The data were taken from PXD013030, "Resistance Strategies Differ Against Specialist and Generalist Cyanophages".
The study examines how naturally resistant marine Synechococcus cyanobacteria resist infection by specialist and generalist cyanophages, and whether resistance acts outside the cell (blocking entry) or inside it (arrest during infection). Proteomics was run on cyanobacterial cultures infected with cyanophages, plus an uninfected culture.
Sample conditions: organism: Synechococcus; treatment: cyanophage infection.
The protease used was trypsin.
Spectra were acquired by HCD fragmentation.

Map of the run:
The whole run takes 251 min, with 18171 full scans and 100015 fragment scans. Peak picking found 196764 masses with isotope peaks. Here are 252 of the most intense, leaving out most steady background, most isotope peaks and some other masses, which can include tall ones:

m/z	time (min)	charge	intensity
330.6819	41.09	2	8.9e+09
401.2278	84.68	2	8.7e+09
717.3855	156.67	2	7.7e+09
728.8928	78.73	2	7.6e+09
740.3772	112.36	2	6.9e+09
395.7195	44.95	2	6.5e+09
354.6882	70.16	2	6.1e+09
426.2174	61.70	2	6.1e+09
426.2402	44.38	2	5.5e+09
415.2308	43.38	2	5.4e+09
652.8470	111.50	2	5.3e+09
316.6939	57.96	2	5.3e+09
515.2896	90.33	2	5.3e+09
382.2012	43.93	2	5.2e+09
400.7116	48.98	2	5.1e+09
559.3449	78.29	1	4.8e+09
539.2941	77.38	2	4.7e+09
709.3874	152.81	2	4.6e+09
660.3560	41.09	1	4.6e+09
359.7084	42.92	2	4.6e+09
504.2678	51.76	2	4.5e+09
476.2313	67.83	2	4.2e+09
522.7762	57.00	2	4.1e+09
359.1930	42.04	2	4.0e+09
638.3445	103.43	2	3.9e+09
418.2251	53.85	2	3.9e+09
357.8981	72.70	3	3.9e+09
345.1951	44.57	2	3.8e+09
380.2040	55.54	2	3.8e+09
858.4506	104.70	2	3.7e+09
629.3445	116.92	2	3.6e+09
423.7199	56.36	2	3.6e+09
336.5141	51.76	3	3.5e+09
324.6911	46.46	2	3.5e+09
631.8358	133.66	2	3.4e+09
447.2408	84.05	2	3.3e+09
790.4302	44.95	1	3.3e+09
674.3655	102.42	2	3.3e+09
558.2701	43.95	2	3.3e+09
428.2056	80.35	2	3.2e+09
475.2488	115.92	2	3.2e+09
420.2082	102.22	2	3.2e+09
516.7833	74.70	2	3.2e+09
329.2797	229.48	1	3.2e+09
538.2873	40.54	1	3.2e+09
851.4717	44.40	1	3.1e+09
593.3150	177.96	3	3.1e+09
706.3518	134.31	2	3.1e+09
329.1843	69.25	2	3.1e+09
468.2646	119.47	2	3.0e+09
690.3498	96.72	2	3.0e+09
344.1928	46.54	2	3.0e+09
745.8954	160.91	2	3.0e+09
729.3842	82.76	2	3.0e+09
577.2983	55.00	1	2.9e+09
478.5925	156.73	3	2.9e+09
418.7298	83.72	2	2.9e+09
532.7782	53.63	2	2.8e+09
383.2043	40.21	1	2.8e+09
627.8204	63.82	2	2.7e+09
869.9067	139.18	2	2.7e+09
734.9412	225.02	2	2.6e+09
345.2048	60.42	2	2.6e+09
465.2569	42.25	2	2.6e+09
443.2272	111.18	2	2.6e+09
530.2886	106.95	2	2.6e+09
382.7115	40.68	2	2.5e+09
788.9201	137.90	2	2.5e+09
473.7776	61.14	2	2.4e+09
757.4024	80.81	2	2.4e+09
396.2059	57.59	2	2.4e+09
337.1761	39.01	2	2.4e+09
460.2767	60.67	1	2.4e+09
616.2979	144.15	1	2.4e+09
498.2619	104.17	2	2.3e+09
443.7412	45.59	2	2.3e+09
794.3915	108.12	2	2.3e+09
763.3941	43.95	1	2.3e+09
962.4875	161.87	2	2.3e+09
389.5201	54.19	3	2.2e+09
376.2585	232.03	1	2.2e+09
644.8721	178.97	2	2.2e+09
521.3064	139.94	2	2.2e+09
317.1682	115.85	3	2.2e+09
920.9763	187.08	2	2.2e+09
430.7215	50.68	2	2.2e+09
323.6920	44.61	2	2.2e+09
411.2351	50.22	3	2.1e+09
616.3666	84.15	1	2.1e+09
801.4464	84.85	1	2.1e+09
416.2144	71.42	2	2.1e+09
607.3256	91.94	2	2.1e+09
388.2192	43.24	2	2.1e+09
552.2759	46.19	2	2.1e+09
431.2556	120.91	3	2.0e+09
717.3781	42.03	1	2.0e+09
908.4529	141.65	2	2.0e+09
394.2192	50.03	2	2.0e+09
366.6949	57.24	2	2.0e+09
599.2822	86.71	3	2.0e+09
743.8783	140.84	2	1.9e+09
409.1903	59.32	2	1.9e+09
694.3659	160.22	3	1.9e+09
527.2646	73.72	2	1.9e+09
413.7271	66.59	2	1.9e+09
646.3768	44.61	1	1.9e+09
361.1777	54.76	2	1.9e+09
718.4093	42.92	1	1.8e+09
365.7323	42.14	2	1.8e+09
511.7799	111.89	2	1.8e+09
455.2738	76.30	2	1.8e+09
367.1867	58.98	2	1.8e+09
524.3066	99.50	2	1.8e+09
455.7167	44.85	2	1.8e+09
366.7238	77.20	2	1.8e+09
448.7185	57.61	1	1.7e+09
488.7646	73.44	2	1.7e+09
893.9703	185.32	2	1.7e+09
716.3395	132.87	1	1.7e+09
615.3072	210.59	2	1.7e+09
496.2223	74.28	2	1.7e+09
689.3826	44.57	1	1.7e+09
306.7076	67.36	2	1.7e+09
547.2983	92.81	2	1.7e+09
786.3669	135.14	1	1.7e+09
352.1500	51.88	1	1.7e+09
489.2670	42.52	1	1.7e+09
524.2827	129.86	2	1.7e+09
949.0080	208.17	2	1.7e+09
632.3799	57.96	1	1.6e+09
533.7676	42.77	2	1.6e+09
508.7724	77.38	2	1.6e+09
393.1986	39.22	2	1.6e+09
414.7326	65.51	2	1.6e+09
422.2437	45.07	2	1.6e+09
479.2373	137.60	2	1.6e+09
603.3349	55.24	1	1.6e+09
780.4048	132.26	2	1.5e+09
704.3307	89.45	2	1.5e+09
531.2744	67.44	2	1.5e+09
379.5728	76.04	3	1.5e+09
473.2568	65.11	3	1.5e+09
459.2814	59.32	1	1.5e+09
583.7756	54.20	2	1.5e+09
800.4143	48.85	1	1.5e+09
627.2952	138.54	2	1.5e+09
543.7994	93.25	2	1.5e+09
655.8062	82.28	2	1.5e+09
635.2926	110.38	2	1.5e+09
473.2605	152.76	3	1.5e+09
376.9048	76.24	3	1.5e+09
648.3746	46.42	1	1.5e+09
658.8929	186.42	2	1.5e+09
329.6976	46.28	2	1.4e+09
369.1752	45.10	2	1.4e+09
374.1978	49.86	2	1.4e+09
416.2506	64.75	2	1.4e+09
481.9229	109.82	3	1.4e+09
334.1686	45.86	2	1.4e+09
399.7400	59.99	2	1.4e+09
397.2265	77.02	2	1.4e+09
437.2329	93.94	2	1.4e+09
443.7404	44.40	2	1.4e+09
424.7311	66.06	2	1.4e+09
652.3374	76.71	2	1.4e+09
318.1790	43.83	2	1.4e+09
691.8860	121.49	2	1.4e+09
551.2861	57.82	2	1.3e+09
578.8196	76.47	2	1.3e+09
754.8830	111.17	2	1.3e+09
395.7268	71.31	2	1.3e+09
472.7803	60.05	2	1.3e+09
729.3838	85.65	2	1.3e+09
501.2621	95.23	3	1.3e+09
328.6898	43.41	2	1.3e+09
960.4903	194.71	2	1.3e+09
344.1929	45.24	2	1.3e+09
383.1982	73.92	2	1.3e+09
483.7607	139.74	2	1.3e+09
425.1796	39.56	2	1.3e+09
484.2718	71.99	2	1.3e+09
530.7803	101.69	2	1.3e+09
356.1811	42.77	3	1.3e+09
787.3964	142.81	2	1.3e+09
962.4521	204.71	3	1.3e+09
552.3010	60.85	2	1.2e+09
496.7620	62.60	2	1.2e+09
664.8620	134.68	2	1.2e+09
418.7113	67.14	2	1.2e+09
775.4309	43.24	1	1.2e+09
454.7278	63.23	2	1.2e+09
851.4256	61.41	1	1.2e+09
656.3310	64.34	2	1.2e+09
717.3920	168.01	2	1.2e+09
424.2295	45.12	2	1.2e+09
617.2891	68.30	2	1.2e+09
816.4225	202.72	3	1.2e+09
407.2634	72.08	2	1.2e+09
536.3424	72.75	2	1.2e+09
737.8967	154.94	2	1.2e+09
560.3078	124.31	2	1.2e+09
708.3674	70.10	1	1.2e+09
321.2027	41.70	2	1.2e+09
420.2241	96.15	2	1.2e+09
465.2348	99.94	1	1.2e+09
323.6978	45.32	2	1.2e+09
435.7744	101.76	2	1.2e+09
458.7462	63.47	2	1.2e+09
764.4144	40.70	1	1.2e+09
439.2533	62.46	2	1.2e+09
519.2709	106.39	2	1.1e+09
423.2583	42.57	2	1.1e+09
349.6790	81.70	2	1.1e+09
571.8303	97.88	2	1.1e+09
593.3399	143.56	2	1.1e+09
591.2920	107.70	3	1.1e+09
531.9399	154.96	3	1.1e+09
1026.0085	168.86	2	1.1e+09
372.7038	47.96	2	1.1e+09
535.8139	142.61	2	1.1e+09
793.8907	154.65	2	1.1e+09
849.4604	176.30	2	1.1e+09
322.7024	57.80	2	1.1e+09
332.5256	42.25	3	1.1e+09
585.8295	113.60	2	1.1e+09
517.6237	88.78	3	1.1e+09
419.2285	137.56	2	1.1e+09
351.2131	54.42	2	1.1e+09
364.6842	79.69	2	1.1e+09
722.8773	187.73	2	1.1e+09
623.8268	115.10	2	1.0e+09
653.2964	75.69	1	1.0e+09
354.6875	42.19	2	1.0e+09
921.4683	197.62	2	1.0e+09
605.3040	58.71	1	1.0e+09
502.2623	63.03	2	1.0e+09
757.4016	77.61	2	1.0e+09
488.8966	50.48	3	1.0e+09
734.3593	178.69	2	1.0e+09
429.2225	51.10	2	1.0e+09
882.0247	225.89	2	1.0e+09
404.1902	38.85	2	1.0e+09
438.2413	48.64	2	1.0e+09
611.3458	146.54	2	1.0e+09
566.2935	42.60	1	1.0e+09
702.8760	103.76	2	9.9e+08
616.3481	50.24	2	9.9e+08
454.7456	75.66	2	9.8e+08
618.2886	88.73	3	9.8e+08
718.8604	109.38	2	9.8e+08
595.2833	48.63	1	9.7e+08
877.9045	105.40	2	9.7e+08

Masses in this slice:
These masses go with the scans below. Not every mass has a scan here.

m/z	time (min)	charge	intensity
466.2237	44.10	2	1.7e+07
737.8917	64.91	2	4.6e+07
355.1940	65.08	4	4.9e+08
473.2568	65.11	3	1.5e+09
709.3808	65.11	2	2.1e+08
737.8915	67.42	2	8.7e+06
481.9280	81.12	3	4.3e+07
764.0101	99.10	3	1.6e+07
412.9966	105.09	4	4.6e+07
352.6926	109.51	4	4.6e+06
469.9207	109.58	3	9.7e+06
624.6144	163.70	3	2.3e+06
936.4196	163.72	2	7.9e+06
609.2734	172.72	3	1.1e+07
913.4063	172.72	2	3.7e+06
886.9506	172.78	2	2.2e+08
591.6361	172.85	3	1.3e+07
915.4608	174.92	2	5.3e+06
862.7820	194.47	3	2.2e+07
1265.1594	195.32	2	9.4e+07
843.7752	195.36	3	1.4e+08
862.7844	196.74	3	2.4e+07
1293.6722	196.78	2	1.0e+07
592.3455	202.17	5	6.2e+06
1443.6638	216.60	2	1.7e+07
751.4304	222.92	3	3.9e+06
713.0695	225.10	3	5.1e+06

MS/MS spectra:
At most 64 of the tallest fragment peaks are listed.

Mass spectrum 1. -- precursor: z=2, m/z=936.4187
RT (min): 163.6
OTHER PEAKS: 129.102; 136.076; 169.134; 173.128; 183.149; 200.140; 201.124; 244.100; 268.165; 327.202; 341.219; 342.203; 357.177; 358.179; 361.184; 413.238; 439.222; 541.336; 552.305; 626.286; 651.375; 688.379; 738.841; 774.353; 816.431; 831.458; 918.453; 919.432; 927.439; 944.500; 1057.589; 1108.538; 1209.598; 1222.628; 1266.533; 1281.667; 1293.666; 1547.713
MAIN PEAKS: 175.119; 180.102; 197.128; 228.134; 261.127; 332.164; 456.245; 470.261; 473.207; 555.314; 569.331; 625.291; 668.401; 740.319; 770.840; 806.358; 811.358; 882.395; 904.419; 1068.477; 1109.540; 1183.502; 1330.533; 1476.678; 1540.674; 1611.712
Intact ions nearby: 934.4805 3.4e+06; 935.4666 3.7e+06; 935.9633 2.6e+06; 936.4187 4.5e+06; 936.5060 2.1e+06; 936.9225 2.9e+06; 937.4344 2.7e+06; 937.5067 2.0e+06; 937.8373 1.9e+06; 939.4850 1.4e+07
Hits:
1) LM[+15.9949]APLM[+15.9949]DWAADTYGER: confident, 99%
Fragment matches:
- y13^2, 770.84
- y14^2, 806.36
- b2, 261.13
- y8, 882.40
- y13, 1540.67
- b3, 332.16
- y7, 811.36
- y10, 1183.50
- y9, 1068.48
- y5, 625.29
- y14, 1611.71
- y6, 740.32
- y1, 175.12
- prec-64^2, 904.42
- y13-64, 1476.68
- y11, 1330.53
- b2-64, 197.13
- int PLM[+15.9949]D, 473.21
- b3-64, 268.17
- y13-64^2, 738.84
- int PLM[+15.9949], 358.18
- y3, 361.18
- y14-64, 1547.71
- immonium Y, 136.08
- y11-64, 1266.53

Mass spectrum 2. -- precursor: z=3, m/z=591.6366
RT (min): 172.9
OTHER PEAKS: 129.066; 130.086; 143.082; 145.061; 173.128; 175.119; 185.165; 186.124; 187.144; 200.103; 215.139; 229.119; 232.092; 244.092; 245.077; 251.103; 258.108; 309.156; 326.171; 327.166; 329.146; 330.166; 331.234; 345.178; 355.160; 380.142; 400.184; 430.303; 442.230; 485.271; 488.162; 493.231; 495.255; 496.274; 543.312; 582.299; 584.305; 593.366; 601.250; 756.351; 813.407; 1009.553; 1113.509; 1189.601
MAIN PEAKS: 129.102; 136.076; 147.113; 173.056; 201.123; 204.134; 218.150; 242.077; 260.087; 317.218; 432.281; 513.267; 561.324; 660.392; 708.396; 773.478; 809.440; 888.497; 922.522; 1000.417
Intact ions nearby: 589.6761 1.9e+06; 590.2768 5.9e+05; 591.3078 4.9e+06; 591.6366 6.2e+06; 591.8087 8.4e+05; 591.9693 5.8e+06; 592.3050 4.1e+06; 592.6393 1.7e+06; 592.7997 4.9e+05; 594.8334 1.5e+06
Hits:
1) AAGAELAGDEDLVETIAK: confident, 99%
Fragment matches:
- y6, 660.39
- y5, 561.32
- y2, 218.15
- b11, 1000.42
- y1-18, 129.10
- b6, 513.27
- y1, 147.11
- y2-17, 201.12
- y8, 888.50
- y7, 773.48
- y4, 432.28
- b7, 584.31
- b5, 400.18
- b3, 200.10
- int AGD, 244.09
- b2, 143.08
- y5-18, 543.31
- int GAE, 258.11
- y11, 1189.60
- b9, 756.35
- int VET, 330.17
- y1-17, 130.09
- y3, 331.23
- a6, 485.27
- b12, 1113.51
- b6-18, 495.26
- int AGAE, 329.15

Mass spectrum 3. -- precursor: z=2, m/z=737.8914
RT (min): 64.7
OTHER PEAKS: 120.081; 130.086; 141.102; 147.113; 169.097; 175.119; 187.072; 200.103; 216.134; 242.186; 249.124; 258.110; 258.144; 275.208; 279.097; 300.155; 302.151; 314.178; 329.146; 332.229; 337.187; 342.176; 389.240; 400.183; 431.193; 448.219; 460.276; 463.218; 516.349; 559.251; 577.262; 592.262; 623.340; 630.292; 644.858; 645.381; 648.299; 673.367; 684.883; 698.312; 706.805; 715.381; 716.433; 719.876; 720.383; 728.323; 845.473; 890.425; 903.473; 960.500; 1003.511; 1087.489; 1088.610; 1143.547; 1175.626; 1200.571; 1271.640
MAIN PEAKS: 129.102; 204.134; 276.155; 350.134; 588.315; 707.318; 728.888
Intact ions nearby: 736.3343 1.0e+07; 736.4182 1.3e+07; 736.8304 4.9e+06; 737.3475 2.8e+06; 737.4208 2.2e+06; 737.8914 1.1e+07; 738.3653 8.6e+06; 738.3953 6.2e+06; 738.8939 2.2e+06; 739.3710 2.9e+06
Hits:
1) EGISKDEAEALK[+57.0215]K: tentative, 60%
2) EGISKDEAE[+57.0215]ALKK: doubtful, 10%
3) something else: doubtful, 30%
Fragment matches (top candidate):
- prec-18^2, 728.89
- y1-18, 129.10
- y10^2, 588.32
- y10, 1175.63
- y2, 332.23
- y12^2, 673.37
- y8, 960.50
- y1, 147.11
- int GIS, 258.14
- b11, 1143.55
- y11^2, 644.86
- b2, 187.07
- y1-17, 130.09
- y7, 845.47
- b3, 300.16
- y4, 516.35
- y6, 716.43

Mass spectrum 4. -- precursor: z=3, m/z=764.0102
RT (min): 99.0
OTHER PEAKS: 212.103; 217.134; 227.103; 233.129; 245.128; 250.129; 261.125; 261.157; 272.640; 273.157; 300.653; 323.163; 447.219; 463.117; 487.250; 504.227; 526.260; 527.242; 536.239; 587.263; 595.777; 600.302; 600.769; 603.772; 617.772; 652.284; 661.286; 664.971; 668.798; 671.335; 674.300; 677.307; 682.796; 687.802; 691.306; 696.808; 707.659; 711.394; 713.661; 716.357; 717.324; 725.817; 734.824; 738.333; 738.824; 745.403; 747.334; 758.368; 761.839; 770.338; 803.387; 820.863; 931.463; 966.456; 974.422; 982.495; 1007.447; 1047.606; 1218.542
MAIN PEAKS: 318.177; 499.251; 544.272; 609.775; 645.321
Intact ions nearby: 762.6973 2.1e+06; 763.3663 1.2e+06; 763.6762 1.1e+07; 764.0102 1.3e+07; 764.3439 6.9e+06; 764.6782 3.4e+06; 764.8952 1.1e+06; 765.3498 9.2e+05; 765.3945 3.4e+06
Hits: unknown

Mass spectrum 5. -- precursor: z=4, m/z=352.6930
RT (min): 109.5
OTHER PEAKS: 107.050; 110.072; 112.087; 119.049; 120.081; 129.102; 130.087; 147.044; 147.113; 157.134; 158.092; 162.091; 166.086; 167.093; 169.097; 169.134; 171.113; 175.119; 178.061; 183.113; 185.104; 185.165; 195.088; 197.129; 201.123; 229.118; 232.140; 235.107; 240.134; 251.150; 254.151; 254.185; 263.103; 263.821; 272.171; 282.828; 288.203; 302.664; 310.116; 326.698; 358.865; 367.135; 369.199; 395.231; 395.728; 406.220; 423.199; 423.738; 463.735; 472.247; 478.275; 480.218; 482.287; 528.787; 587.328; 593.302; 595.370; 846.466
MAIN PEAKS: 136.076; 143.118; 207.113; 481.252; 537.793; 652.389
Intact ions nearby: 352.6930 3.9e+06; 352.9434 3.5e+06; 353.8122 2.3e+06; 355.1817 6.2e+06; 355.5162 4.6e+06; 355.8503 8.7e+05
Hits:
1) YAVLDGHGLLHGR: confident, 99%
Fragment matches:
- immonium Y, 136.08
- y10^2, 537.79
- int AV-28, 143.12
- y6, 652.39
- y9^2, 481.25
- a2, 207.11
- immonium H, 110.07
- y8^2, 423.74
- y7^2, 395.23
- y3, 369.20
- b2, 235.11
- y2, 232.14
- y4, 482.29
- y1, 175.12
- int AV, 171.11
- y10-18^2, 528.79
- int GH, 195.09
- y9-18^2, 472.25
- y5, 595.37
- int GH-28, 167.09
- int DGH, 310.12
- int LD-28, 201.12
- y3^2, 185.10
- y6^2, 326.70
- int LDGH, 423.20
- int DGHG, 367.14
- y11^2, 587.33
- y8, 846.47
- y8^3, 282.83
- int LD, 229.12
- y10^3, 358.87
- immonium R-17, 112.09
- b9^2, 463.74
- y1-17, 158.09
- int LH, 251.15
- y7^3, 263.82

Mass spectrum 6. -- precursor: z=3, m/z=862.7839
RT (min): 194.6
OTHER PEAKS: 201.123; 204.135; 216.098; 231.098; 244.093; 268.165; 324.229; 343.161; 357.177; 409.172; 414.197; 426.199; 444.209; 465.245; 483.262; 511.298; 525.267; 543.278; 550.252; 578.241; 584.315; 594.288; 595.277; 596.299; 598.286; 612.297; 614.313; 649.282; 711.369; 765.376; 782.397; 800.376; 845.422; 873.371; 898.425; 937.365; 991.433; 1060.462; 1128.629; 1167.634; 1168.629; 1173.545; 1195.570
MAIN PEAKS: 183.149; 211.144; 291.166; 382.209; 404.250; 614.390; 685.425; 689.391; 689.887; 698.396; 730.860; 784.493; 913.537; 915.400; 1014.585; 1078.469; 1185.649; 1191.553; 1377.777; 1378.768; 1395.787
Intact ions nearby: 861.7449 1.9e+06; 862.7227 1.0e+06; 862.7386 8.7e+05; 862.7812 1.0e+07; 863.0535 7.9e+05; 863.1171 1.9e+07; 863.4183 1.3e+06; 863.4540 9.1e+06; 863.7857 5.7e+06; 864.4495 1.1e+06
Hits: none found

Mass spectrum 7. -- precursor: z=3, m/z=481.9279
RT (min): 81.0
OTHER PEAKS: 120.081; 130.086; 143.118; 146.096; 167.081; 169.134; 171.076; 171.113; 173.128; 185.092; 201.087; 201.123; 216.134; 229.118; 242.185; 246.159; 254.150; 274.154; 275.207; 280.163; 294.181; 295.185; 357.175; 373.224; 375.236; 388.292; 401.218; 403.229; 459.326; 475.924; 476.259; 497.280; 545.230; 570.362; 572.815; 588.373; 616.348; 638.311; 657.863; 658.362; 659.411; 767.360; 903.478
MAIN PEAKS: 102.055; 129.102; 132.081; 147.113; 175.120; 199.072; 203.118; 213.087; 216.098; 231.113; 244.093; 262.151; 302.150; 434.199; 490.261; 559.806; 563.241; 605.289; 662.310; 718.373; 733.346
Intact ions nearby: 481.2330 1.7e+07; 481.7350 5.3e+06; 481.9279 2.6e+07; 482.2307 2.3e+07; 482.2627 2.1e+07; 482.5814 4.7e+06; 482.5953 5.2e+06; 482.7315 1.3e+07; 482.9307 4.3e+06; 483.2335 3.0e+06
Hits:
1) [+26.0157]-EGISKDEAEALKK: leaning, 80%
2) something else: doubtful, 20%
Fragment matches:
- y1-18, 129.10
- b5-18^2, 262.15
- immonium E, 102.06
- b2, 213.09
- y1, 147.11
- y10^2, 559.81
- y4, 459.33
- a2, 185.09
- y1-17, 130.09
- y2, 275.21
- y5, 588.37
- b6-18, 638.31
- y6, 659.41
- prec-18^3 isotope, 476.26
- b7-18, 767.36
- y8, 903.48
- y11^2, 616.35
- y3, 388.29
- prec-18^3, 475.92
- y5-18, 570.36

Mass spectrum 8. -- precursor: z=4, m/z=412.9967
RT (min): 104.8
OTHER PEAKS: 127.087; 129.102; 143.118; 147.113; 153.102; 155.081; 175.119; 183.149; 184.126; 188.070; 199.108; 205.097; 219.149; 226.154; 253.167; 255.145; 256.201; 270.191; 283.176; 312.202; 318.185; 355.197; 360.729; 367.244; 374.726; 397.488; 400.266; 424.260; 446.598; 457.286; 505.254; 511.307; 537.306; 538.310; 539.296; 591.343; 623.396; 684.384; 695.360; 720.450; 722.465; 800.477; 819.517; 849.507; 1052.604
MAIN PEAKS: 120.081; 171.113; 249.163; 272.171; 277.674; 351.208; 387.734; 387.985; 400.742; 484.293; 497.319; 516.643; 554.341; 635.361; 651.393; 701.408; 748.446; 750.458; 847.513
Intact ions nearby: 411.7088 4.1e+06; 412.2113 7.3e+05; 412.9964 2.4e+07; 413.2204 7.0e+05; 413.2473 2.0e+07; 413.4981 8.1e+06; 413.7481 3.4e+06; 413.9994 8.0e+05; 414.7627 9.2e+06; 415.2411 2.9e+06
Hits:
1) TPLRPGGGIVFGPKPR: confident, 99%
Fragment matches:
- y15^4, 387.73
- y14^3, 484.29
- y5, 554.34
- y15^3, 516.64
- y6, 701.41
- immonium F, 120.08
- y15^4 isotope, 387.99
- y4, 497.32
- y6^2, 351.21
- y4^2, 249.16
- y5^2, 277.67
- y2, 272.17
- a2, 171.11
- y7^2, 400.74
- y13^3, 446.60
- y7, 800.48
- y12^2, 591.34
- y1, 175.12
- int FG, 205.10
- y3, 400.27
- int PLR, 367.24
- int PG-28, 127.09
- int PK, 226.15
- b2, 199.11
- b5^2, 283.18
- y6-17, 684.38
- int LR, 270.19
- y8^2, 457.29
- int PG, 155.08
- y2-17, 255.15

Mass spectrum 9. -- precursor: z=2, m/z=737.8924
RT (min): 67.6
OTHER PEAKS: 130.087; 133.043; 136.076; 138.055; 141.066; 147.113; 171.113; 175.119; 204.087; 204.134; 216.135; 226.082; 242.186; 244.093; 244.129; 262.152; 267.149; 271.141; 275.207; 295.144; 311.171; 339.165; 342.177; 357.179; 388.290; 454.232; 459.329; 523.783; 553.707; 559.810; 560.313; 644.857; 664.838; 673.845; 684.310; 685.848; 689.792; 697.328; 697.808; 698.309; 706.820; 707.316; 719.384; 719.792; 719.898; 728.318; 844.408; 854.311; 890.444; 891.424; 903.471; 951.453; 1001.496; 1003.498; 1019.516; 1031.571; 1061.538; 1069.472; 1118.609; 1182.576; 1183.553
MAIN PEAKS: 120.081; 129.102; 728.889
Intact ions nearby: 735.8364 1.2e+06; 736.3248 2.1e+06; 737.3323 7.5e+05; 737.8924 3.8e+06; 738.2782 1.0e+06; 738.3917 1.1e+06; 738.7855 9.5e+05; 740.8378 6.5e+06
Hits:
1) E[+57.0215]GISKDEAEALKK: leaning, 65%
2) [+57.0215]-EGISKDEAEALKK: doubtful, 25%
Fragment matches (top candidate):
- prec-18^2, 728.89
- y1-18, 129.10
- y10, 1118.61
- b2-18, 226.08
- y8, 903.47
- y2, 275.21
- y1, 147.11
- y12^2, 644.86
- b11-18, 1182.58
- b2, 244.09
- y4, 459.33
- int KD, 244.13
- b3-18, 339.17
- b12^2, 664.84
- y10^2, 559.81
- y9, 1031.57
- int LK, 242.19
- b11-17, 1183.55
- b10-18, 1069.47
- b3, 357.18
- y3, 388.29
- int SK, 216.14
- int GI, 171.11
- y1-17, 130.09

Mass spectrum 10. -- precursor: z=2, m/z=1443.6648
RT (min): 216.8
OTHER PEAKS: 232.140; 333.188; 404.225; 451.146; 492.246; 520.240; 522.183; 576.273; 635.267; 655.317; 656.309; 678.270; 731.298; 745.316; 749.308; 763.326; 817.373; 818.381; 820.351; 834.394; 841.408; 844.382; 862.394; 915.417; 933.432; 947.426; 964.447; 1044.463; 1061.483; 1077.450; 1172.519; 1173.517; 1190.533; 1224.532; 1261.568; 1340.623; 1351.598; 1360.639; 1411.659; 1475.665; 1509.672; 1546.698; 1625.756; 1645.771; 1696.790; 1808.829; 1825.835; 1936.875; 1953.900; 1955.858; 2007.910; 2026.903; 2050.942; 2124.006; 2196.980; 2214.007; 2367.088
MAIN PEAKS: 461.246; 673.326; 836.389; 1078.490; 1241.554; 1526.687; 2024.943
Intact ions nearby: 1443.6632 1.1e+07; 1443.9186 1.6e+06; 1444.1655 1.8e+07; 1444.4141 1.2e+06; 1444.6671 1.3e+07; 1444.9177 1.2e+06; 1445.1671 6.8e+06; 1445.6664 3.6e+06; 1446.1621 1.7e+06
Hits: unassigned

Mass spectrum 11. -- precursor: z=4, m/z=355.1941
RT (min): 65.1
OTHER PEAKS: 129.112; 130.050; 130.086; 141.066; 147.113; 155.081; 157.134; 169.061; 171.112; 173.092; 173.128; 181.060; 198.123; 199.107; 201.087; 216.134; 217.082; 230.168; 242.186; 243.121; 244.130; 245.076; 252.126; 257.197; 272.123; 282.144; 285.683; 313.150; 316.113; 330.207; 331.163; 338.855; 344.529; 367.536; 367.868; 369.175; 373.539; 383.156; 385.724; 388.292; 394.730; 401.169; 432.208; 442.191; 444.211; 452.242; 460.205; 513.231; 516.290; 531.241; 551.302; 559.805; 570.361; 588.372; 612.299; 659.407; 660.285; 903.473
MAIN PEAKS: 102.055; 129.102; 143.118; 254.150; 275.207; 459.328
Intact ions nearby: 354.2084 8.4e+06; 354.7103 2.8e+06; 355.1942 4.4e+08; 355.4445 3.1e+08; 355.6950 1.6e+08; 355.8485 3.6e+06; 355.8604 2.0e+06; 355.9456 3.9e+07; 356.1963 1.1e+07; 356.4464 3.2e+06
Hits:
1) EGISKDEAEALKK: confident, 99%
Fragment matches:
- y1-18, 129.10
- y4, 459.33
- a1, 102.06
- int GI-28, 143.12
- y2, 275.21
- b2-18, 169.06
- y1, 147.11
- y4^2, 230.17
- y10^2, 559.81
- y3, 388.29
- y5, 588.37
- int SK, 216.13
- y10^3, 373.54
- y6, 659.41
- int DE-28, 217.08
- y8^2, 452.24
- int DE, 245.08
- y7-18^2, 385.72
- y5-18^2, 285.68
- y1-17, 130.09
- int SKDE, 460.21
- y8, 903.47
- int SKD, 331.16
- int EA-28, 173.09
- y5-18, 570.36
- int EA, 201.09
- int LK, 242.19
- int GI, 171.11
- y9^2, 516.29
- int SKD-18, 313.15
- int SK-18, 198.12
- b3-18, 282.14
- y6^2, 330.21
- b6-18, 612.30
- int AEA, 272.12
- y7^2, 394.73
- b4-18, 369.18
- int DEA, 316.11
- int KD, 244.13
- int EAEA, 401.17
- y2-18, 257.20
- int KDEA, 444.21
- y9^3, 344.53

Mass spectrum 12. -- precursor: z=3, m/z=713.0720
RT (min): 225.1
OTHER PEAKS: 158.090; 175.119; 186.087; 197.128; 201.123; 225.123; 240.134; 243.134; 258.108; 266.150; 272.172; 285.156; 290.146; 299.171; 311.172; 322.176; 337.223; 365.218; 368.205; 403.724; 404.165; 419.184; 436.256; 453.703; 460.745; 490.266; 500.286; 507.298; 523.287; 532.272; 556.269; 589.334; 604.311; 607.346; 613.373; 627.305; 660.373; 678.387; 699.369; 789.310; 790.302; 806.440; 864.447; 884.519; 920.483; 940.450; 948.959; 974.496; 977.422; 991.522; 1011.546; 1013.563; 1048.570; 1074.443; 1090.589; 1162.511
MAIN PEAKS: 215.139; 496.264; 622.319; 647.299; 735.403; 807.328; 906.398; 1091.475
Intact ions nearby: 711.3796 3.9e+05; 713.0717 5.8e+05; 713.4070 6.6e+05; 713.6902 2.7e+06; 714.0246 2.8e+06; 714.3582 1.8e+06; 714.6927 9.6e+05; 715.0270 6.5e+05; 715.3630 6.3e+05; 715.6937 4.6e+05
Hits:
1) [+57.0215]-QLLTEGLQAIEGITLVEPR: tentative, 40%
2) something else: tentative, 60%
Fragment matches:
- y1, 175.12
- b1, 186.09
- y8, 884.52
- y9, 1013.56
- y2, 272.17
- y4, 500.29
- a1, 158.09
- b2, 299.17
- b6, 699.37
- b9, 1011.55

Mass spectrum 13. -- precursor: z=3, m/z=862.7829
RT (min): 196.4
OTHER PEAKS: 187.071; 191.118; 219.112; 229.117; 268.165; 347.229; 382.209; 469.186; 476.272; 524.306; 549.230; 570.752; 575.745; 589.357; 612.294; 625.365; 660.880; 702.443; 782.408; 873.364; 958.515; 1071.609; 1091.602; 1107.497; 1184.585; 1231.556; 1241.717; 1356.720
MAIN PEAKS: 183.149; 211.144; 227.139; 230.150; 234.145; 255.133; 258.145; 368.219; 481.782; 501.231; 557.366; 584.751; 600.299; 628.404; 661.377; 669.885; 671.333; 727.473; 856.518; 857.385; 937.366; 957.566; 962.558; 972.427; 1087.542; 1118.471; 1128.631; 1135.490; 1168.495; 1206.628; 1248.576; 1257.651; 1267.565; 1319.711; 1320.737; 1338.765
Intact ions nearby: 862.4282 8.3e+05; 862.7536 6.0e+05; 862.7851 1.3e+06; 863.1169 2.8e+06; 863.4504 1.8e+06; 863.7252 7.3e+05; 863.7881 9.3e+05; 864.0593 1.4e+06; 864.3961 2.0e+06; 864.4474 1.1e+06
Hits:
1) [+57.0215]-SLGGEVAGEDYLPLGNTEVAPIISK: tentative, 45%
2) SLGGE[+57.0215]VAGEDYLPLGNTEVAPIISK: doubtful, 15%
3) something else: tentative, 40%
Fragment matches (top candidate):
- y13, 1338.77
- y13^2, 669.89
- b10, 972.43
- y5, 557.37
- b6, 600.30
- b5, 501.23
- y6, 628.40
- y11, 1128.63
- b11, 1135.49
- b7, 671.33
- a2, 230.15
- y7, 727.47
- int LP-28, 183.15
- y8, 856.52
- y2, 234.15
- int LP, 211.14
- b12, 1248.58
- b2, 258.15
- y9, 957.57
- y13-17^2, 661.38
- y18^2, 958.52
- int PLG, 268.17
- y10, 1071.61
- int PLGN, 382.21
- y3, 347.23
- y13-18^2, 660.88
- a11, 1107.50
- y12, 1241.72
- int EV, 229.12
- int GE, 187.07

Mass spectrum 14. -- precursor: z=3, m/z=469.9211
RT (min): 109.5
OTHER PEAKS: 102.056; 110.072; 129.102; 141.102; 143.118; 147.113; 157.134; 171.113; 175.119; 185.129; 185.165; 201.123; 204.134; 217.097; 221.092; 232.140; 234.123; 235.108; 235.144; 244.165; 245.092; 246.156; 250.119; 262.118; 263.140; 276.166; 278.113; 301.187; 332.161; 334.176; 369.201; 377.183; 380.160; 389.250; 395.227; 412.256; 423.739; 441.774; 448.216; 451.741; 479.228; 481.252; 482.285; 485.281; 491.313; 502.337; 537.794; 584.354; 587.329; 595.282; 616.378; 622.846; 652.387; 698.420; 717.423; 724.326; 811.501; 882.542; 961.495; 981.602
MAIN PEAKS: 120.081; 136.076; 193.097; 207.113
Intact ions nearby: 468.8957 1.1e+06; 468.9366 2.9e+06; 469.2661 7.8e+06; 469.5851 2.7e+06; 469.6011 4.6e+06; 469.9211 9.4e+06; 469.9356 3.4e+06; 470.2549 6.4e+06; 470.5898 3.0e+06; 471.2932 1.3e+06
The same neutral mass as scan 5, in a different charge state and at about the same time. Shared peaks include scan 5's y3, y4, y6, y7^2, y8^2, y9^2, y10^2 and y11^2.
Hits:
1) YAVLDGHGLLHGR: confident, 99%
Fragment matches:
- immonium Y, 136.08
- a2, 207.11
- b2, 235.11
- y10^2, 537.79
- y6, 652.39
- y11^2, 587.33
- b2-18, 217.10
- y1, 175.12
- y9^2, 481.25
- y8^2, 423.74
- y12^2, 622.85
- b3, 334.18
- immonium H, 110.07
- y9, 961.50
- y4, 482.29
- y3, 369.20
- y2, 232.14
- y7^2, 395.23

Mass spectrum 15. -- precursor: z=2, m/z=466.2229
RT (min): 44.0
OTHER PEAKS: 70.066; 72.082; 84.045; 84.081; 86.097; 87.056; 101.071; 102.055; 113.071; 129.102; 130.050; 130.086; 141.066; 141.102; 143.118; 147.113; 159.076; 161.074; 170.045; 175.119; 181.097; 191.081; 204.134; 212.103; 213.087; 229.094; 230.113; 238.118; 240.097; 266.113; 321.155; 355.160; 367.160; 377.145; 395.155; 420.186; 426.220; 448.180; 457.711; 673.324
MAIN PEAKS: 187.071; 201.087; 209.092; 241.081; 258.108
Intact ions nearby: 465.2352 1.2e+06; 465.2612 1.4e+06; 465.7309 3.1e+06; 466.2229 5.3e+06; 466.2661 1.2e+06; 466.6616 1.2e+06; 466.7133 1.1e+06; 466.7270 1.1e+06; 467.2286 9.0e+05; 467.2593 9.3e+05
Hits:
1) RDEMPQR: tentative, 60%
2) something else: tentative, 40%
Fragment matches:
- immonium P, 70.07
- immonium E, 102.06
- y1, 175.12
- immonium E-18, 84.05
- prec-17^2, 457.71
- immonium Q, 101.07

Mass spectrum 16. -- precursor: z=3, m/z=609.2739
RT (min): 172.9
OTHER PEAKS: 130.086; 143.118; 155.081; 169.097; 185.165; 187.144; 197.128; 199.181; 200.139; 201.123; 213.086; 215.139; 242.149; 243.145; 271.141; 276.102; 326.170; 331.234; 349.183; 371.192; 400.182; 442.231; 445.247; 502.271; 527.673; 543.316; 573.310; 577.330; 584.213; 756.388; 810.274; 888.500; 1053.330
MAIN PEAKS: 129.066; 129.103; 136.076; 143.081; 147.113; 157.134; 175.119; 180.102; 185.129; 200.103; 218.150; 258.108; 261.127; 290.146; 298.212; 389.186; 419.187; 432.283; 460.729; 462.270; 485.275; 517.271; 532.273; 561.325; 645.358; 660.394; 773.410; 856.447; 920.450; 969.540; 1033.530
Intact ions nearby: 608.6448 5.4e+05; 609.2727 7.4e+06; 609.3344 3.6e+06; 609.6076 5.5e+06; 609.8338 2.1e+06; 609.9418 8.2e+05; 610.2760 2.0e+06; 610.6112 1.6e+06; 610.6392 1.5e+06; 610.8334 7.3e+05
Compared with scan 2, the neutral mass is about 52.91 Da heavier. Shared peaks include that scan's b5, y1, y2, y3, y4, y5, y6 and y8. Moved by the same mass: scan 2's b11 to 1053.33.
Hits:
1) AAGAELAGDEDLVETIAK with an iron(III) ion in place of three protons (+52.911 Da); the site is not settled: fairly confident, 90%
Fragment matches:
- y5, 561.33
- y6, 660.39
- b2, 143.08
- y2, 218.15
- b3, 200.10
- y1, 147.11
- y1-18, 129.10
- y4, 432.28
- int GAE, 258.11
- y1-17, 130.09
- b11, 1053.33
- y5-18, 543.32
- y2-18, 200.14
- y2-17, 201.12
- y3, 331.23
- b5, 400.18
- y8, 888.50
- a4, 243.15
- int GAEL, 371.19
- b4, 271.14
- int LAG, 242.15

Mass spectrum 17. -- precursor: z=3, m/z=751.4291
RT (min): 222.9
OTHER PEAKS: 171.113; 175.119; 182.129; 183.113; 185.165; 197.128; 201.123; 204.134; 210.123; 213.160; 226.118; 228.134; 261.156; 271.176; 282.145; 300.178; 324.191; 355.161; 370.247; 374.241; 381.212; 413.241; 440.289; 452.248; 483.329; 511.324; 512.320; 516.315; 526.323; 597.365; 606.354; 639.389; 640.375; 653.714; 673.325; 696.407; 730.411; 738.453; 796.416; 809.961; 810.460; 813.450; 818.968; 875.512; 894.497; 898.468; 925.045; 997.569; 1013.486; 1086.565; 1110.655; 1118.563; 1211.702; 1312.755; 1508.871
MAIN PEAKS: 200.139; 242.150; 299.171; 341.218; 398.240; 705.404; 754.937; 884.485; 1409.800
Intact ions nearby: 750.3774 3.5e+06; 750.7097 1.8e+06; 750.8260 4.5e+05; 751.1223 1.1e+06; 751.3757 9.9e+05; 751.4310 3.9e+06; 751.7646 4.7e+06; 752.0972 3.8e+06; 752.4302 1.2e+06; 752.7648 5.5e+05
Hits: unidentified

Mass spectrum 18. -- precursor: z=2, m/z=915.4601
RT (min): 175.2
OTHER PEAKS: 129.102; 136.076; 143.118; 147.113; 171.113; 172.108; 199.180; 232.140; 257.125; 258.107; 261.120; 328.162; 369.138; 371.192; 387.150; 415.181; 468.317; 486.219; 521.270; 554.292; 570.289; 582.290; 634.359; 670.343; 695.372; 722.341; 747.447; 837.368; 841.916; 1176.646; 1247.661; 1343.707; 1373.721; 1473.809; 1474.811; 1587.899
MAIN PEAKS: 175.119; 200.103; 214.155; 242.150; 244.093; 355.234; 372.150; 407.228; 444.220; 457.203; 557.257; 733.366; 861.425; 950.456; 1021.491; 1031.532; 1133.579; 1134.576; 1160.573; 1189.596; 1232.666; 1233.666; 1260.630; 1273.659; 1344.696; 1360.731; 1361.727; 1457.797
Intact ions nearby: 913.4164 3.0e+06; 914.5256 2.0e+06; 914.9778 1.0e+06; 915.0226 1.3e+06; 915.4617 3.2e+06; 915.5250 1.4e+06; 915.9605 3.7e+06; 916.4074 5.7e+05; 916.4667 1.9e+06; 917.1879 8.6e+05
Hits:
1) [+57.0215]-AAGAELAGDEDLVETIAK: doubtful, 35%
2) something else: leaning, 65%
Fragment matches:
- y11, 1189.60
- b5, 457.20
- y12, 1260.63
- b2, 200.10
- a2, 172.11
- b3, 257.13
- y1-18, 129.10
- b4, 328.16
- b6, 570.29
- y13, 1373.72
- y1, 147.11

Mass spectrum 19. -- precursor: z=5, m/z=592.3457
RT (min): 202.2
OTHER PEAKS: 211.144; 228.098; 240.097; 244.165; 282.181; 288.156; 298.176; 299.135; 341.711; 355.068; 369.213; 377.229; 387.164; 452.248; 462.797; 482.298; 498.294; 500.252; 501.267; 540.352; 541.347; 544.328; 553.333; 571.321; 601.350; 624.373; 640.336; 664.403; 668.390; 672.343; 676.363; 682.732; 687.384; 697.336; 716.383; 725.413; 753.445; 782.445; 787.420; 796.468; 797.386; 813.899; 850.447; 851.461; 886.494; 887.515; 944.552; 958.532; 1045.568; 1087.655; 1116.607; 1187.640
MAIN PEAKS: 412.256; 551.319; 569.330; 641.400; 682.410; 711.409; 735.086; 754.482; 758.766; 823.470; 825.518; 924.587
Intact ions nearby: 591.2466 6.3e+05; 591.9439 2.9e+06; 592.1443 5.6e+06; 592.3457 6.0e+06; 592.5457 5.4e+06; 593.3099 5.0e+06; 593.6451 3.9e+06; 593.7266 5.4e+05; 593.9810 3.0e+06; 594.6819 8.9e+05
Hits:
1) TVSPLALAASSAIKPVTFNYVALTKPAPK isolated at M+2: confident, 99%
Fragment matches:
- y8, 825.52
- b6, 569.33
- y7, 754.48
- y9, 924.59
- y15^2, 823.47
- y6, 641.40
- b6-18, 551.32
- b7, 682.41
- y4, 412.26
- y21^3, 735.09
- y22^3, 758.77
- y20^3, 711.41
- b7-18, 664.40
- y2, 244.17
- int SPLA, 369.21
- y3-17, 298.18
- int PLA, 282.18
- b5, 498.29
- y16^2, 887.52
- y5, 540.35
- b8, 753.45
- y9^2, 462.80
- y11^2, 601.35
- int PL, 211.14
- y10^2, 544.33
- y10, 1087.66
- y6-17, 624.37
- y13^2, 725.41
- y23^3, 796.47
- b3, 288.16

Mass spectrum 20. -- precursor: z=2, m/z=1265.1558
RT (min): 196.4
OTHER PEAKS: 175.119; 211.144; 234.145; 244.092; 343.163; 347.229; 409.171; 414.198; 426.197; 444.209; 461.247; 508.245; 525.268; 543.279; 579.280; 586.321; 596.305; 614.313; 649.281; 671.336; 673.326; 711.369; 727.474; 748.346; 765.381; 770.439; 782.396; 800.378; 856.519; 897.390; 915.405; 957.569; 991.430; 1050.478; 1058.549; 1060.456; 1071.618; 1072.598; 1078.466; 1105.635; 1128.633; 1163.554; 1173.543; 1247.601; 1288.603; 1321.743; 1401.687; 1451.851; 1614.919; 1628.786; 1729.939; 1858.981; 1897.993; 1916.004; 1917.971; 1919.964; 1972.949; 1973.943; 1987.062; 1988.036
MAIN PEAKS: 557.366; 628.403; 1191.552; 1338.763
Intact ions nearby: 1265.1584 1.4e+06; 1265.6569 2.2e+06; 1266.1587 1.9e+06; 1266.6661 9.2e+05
Hits:
1) SLGGEVAGEDYLPLGNTEVAPIISK: confident, 99%
Fragment matches:
- y13, 1338.76
- y5, 557.37
- y6, 628.40
- b12, 1191.55
- y18, 1916.00
- y14, 1451.85
- b12-18, 1173.54
- y11, 1128.63
- b11, 1078.47
- y3, 347.23
- b6-18, 525.27
- b11-18, 1060.46
- y2, 234.15
- b10, 915.41
- y16, 1729.94
- b5-18, 426.20
- y9, 957.57
- b7-18, 596.31
- b7, 614.31
- b5, 444.21
- y15, 1614.92
- b6, 543.28
- b9, 800.38
- y7, 727.47
- y13-17, 1321.74
- y17, 1858.98
- y8, 856.52
- int GGE, 244.09
- b20 isotope, 1973.94
- a12, 1163.55
- b10-18, 897.39
- b14, 1401.69
- int GGEV, 343.16
- a11, 1050.48
- y18-18, 1897.99
- a7, 586.32
- b13, 1288.60
- b20, 1972.95
- int LP, 211.14
- b8, 671.34

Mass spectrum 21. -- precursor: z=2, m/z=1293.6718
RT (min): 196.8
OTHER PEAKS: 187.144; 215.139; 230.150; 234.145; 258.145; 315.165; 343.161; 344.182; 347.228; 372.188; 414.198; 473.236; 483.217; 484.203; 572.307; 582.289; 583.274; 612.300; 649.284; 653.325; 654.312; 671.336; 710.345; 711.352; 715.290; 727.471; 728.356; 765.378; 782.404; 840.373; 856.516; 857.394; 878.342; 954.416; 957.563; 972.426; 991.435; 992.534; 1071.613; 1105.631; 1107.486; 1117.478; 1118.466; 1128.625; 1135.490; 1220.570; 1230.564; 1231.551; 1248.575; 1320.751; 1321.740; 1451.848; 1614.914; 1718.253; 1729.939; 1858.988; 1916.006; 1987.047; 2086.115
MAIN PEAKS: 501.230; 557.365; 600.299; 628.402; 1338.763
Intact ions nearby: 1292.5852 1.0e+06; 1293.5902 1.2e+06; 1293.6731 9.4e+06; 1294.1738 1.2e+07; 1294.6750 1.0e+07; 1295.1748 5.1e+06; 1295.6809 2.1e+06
Hits: not identified

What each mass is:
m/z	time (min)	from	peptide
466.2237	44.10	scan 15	RDEMPQR (uncertain)
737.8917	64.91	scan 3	EGISKDEAEALK[+57.0215]K (uncertain)
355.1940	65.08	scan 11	EGISKDEAEALKK
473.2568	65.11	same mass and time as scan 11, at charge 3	EGISKDEAEALKK
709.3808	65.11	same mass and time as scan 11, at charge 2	EGISKDEAEALKK
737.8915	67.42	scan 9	E[+57.0215]GISKDEAEALKK (site uncertain)
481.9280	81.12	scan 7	[+26.0157]-EGISKDEAEALKK (uncertain)
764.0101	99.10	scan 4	not assigned
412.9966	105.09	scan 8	TPLRPGGGIVFGPKPR
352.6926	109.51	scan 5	YAVLDGHGLLHGR
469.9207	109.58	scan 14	YAVLDGHGLLHGR
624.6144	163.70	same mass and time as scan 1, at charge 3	LM[+15.9949]APLM[+15.9949]DWAADTYGER
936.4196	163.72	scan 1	LM[+15.9949]APLM[+15.9949]DWAADTYGER
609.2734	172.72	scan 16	AAGAELAGDEDLVETIAK, carrying an iron(III) ion in place of three protons (+52.911 Da) at an undetermined site
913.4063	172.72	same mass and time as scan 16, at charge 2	AAGAELAGDEDLVETIAK + an iron(III) ion in place of three protons (+52.911 Da) (site open)
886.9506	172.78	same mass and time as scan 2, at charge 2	AAGAELAGDEDLVETIAK
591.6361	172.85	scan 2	AAGAELAGDEDLVETIAK
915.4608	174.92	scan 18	[+57.0215]-AAGAELAGDEDLVETIAK (only a guess)
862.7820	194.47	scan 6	not assigned
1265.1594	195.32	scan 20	SLGGEVAGEDYLPLGNTEVAPIISK
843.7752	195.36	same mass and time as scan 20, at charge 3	SLGGEVAGEDYLPLGNTEVAPIISK
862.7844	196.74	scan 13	[+57.0215]-SLGGEVAGEDYLPLGNTEVAPIISK (only a guess)
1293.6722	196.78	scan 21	not assigned
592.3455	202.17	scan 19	TVSPLALAASSAIKPVTFNYVALTKPAPK isolated at M+2
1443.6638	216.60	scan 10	not assigned
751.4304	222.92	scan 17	not assigned
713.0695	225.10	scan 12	[+57.0215]-QLLTEGLQAIEGITLVEPR (only a guess)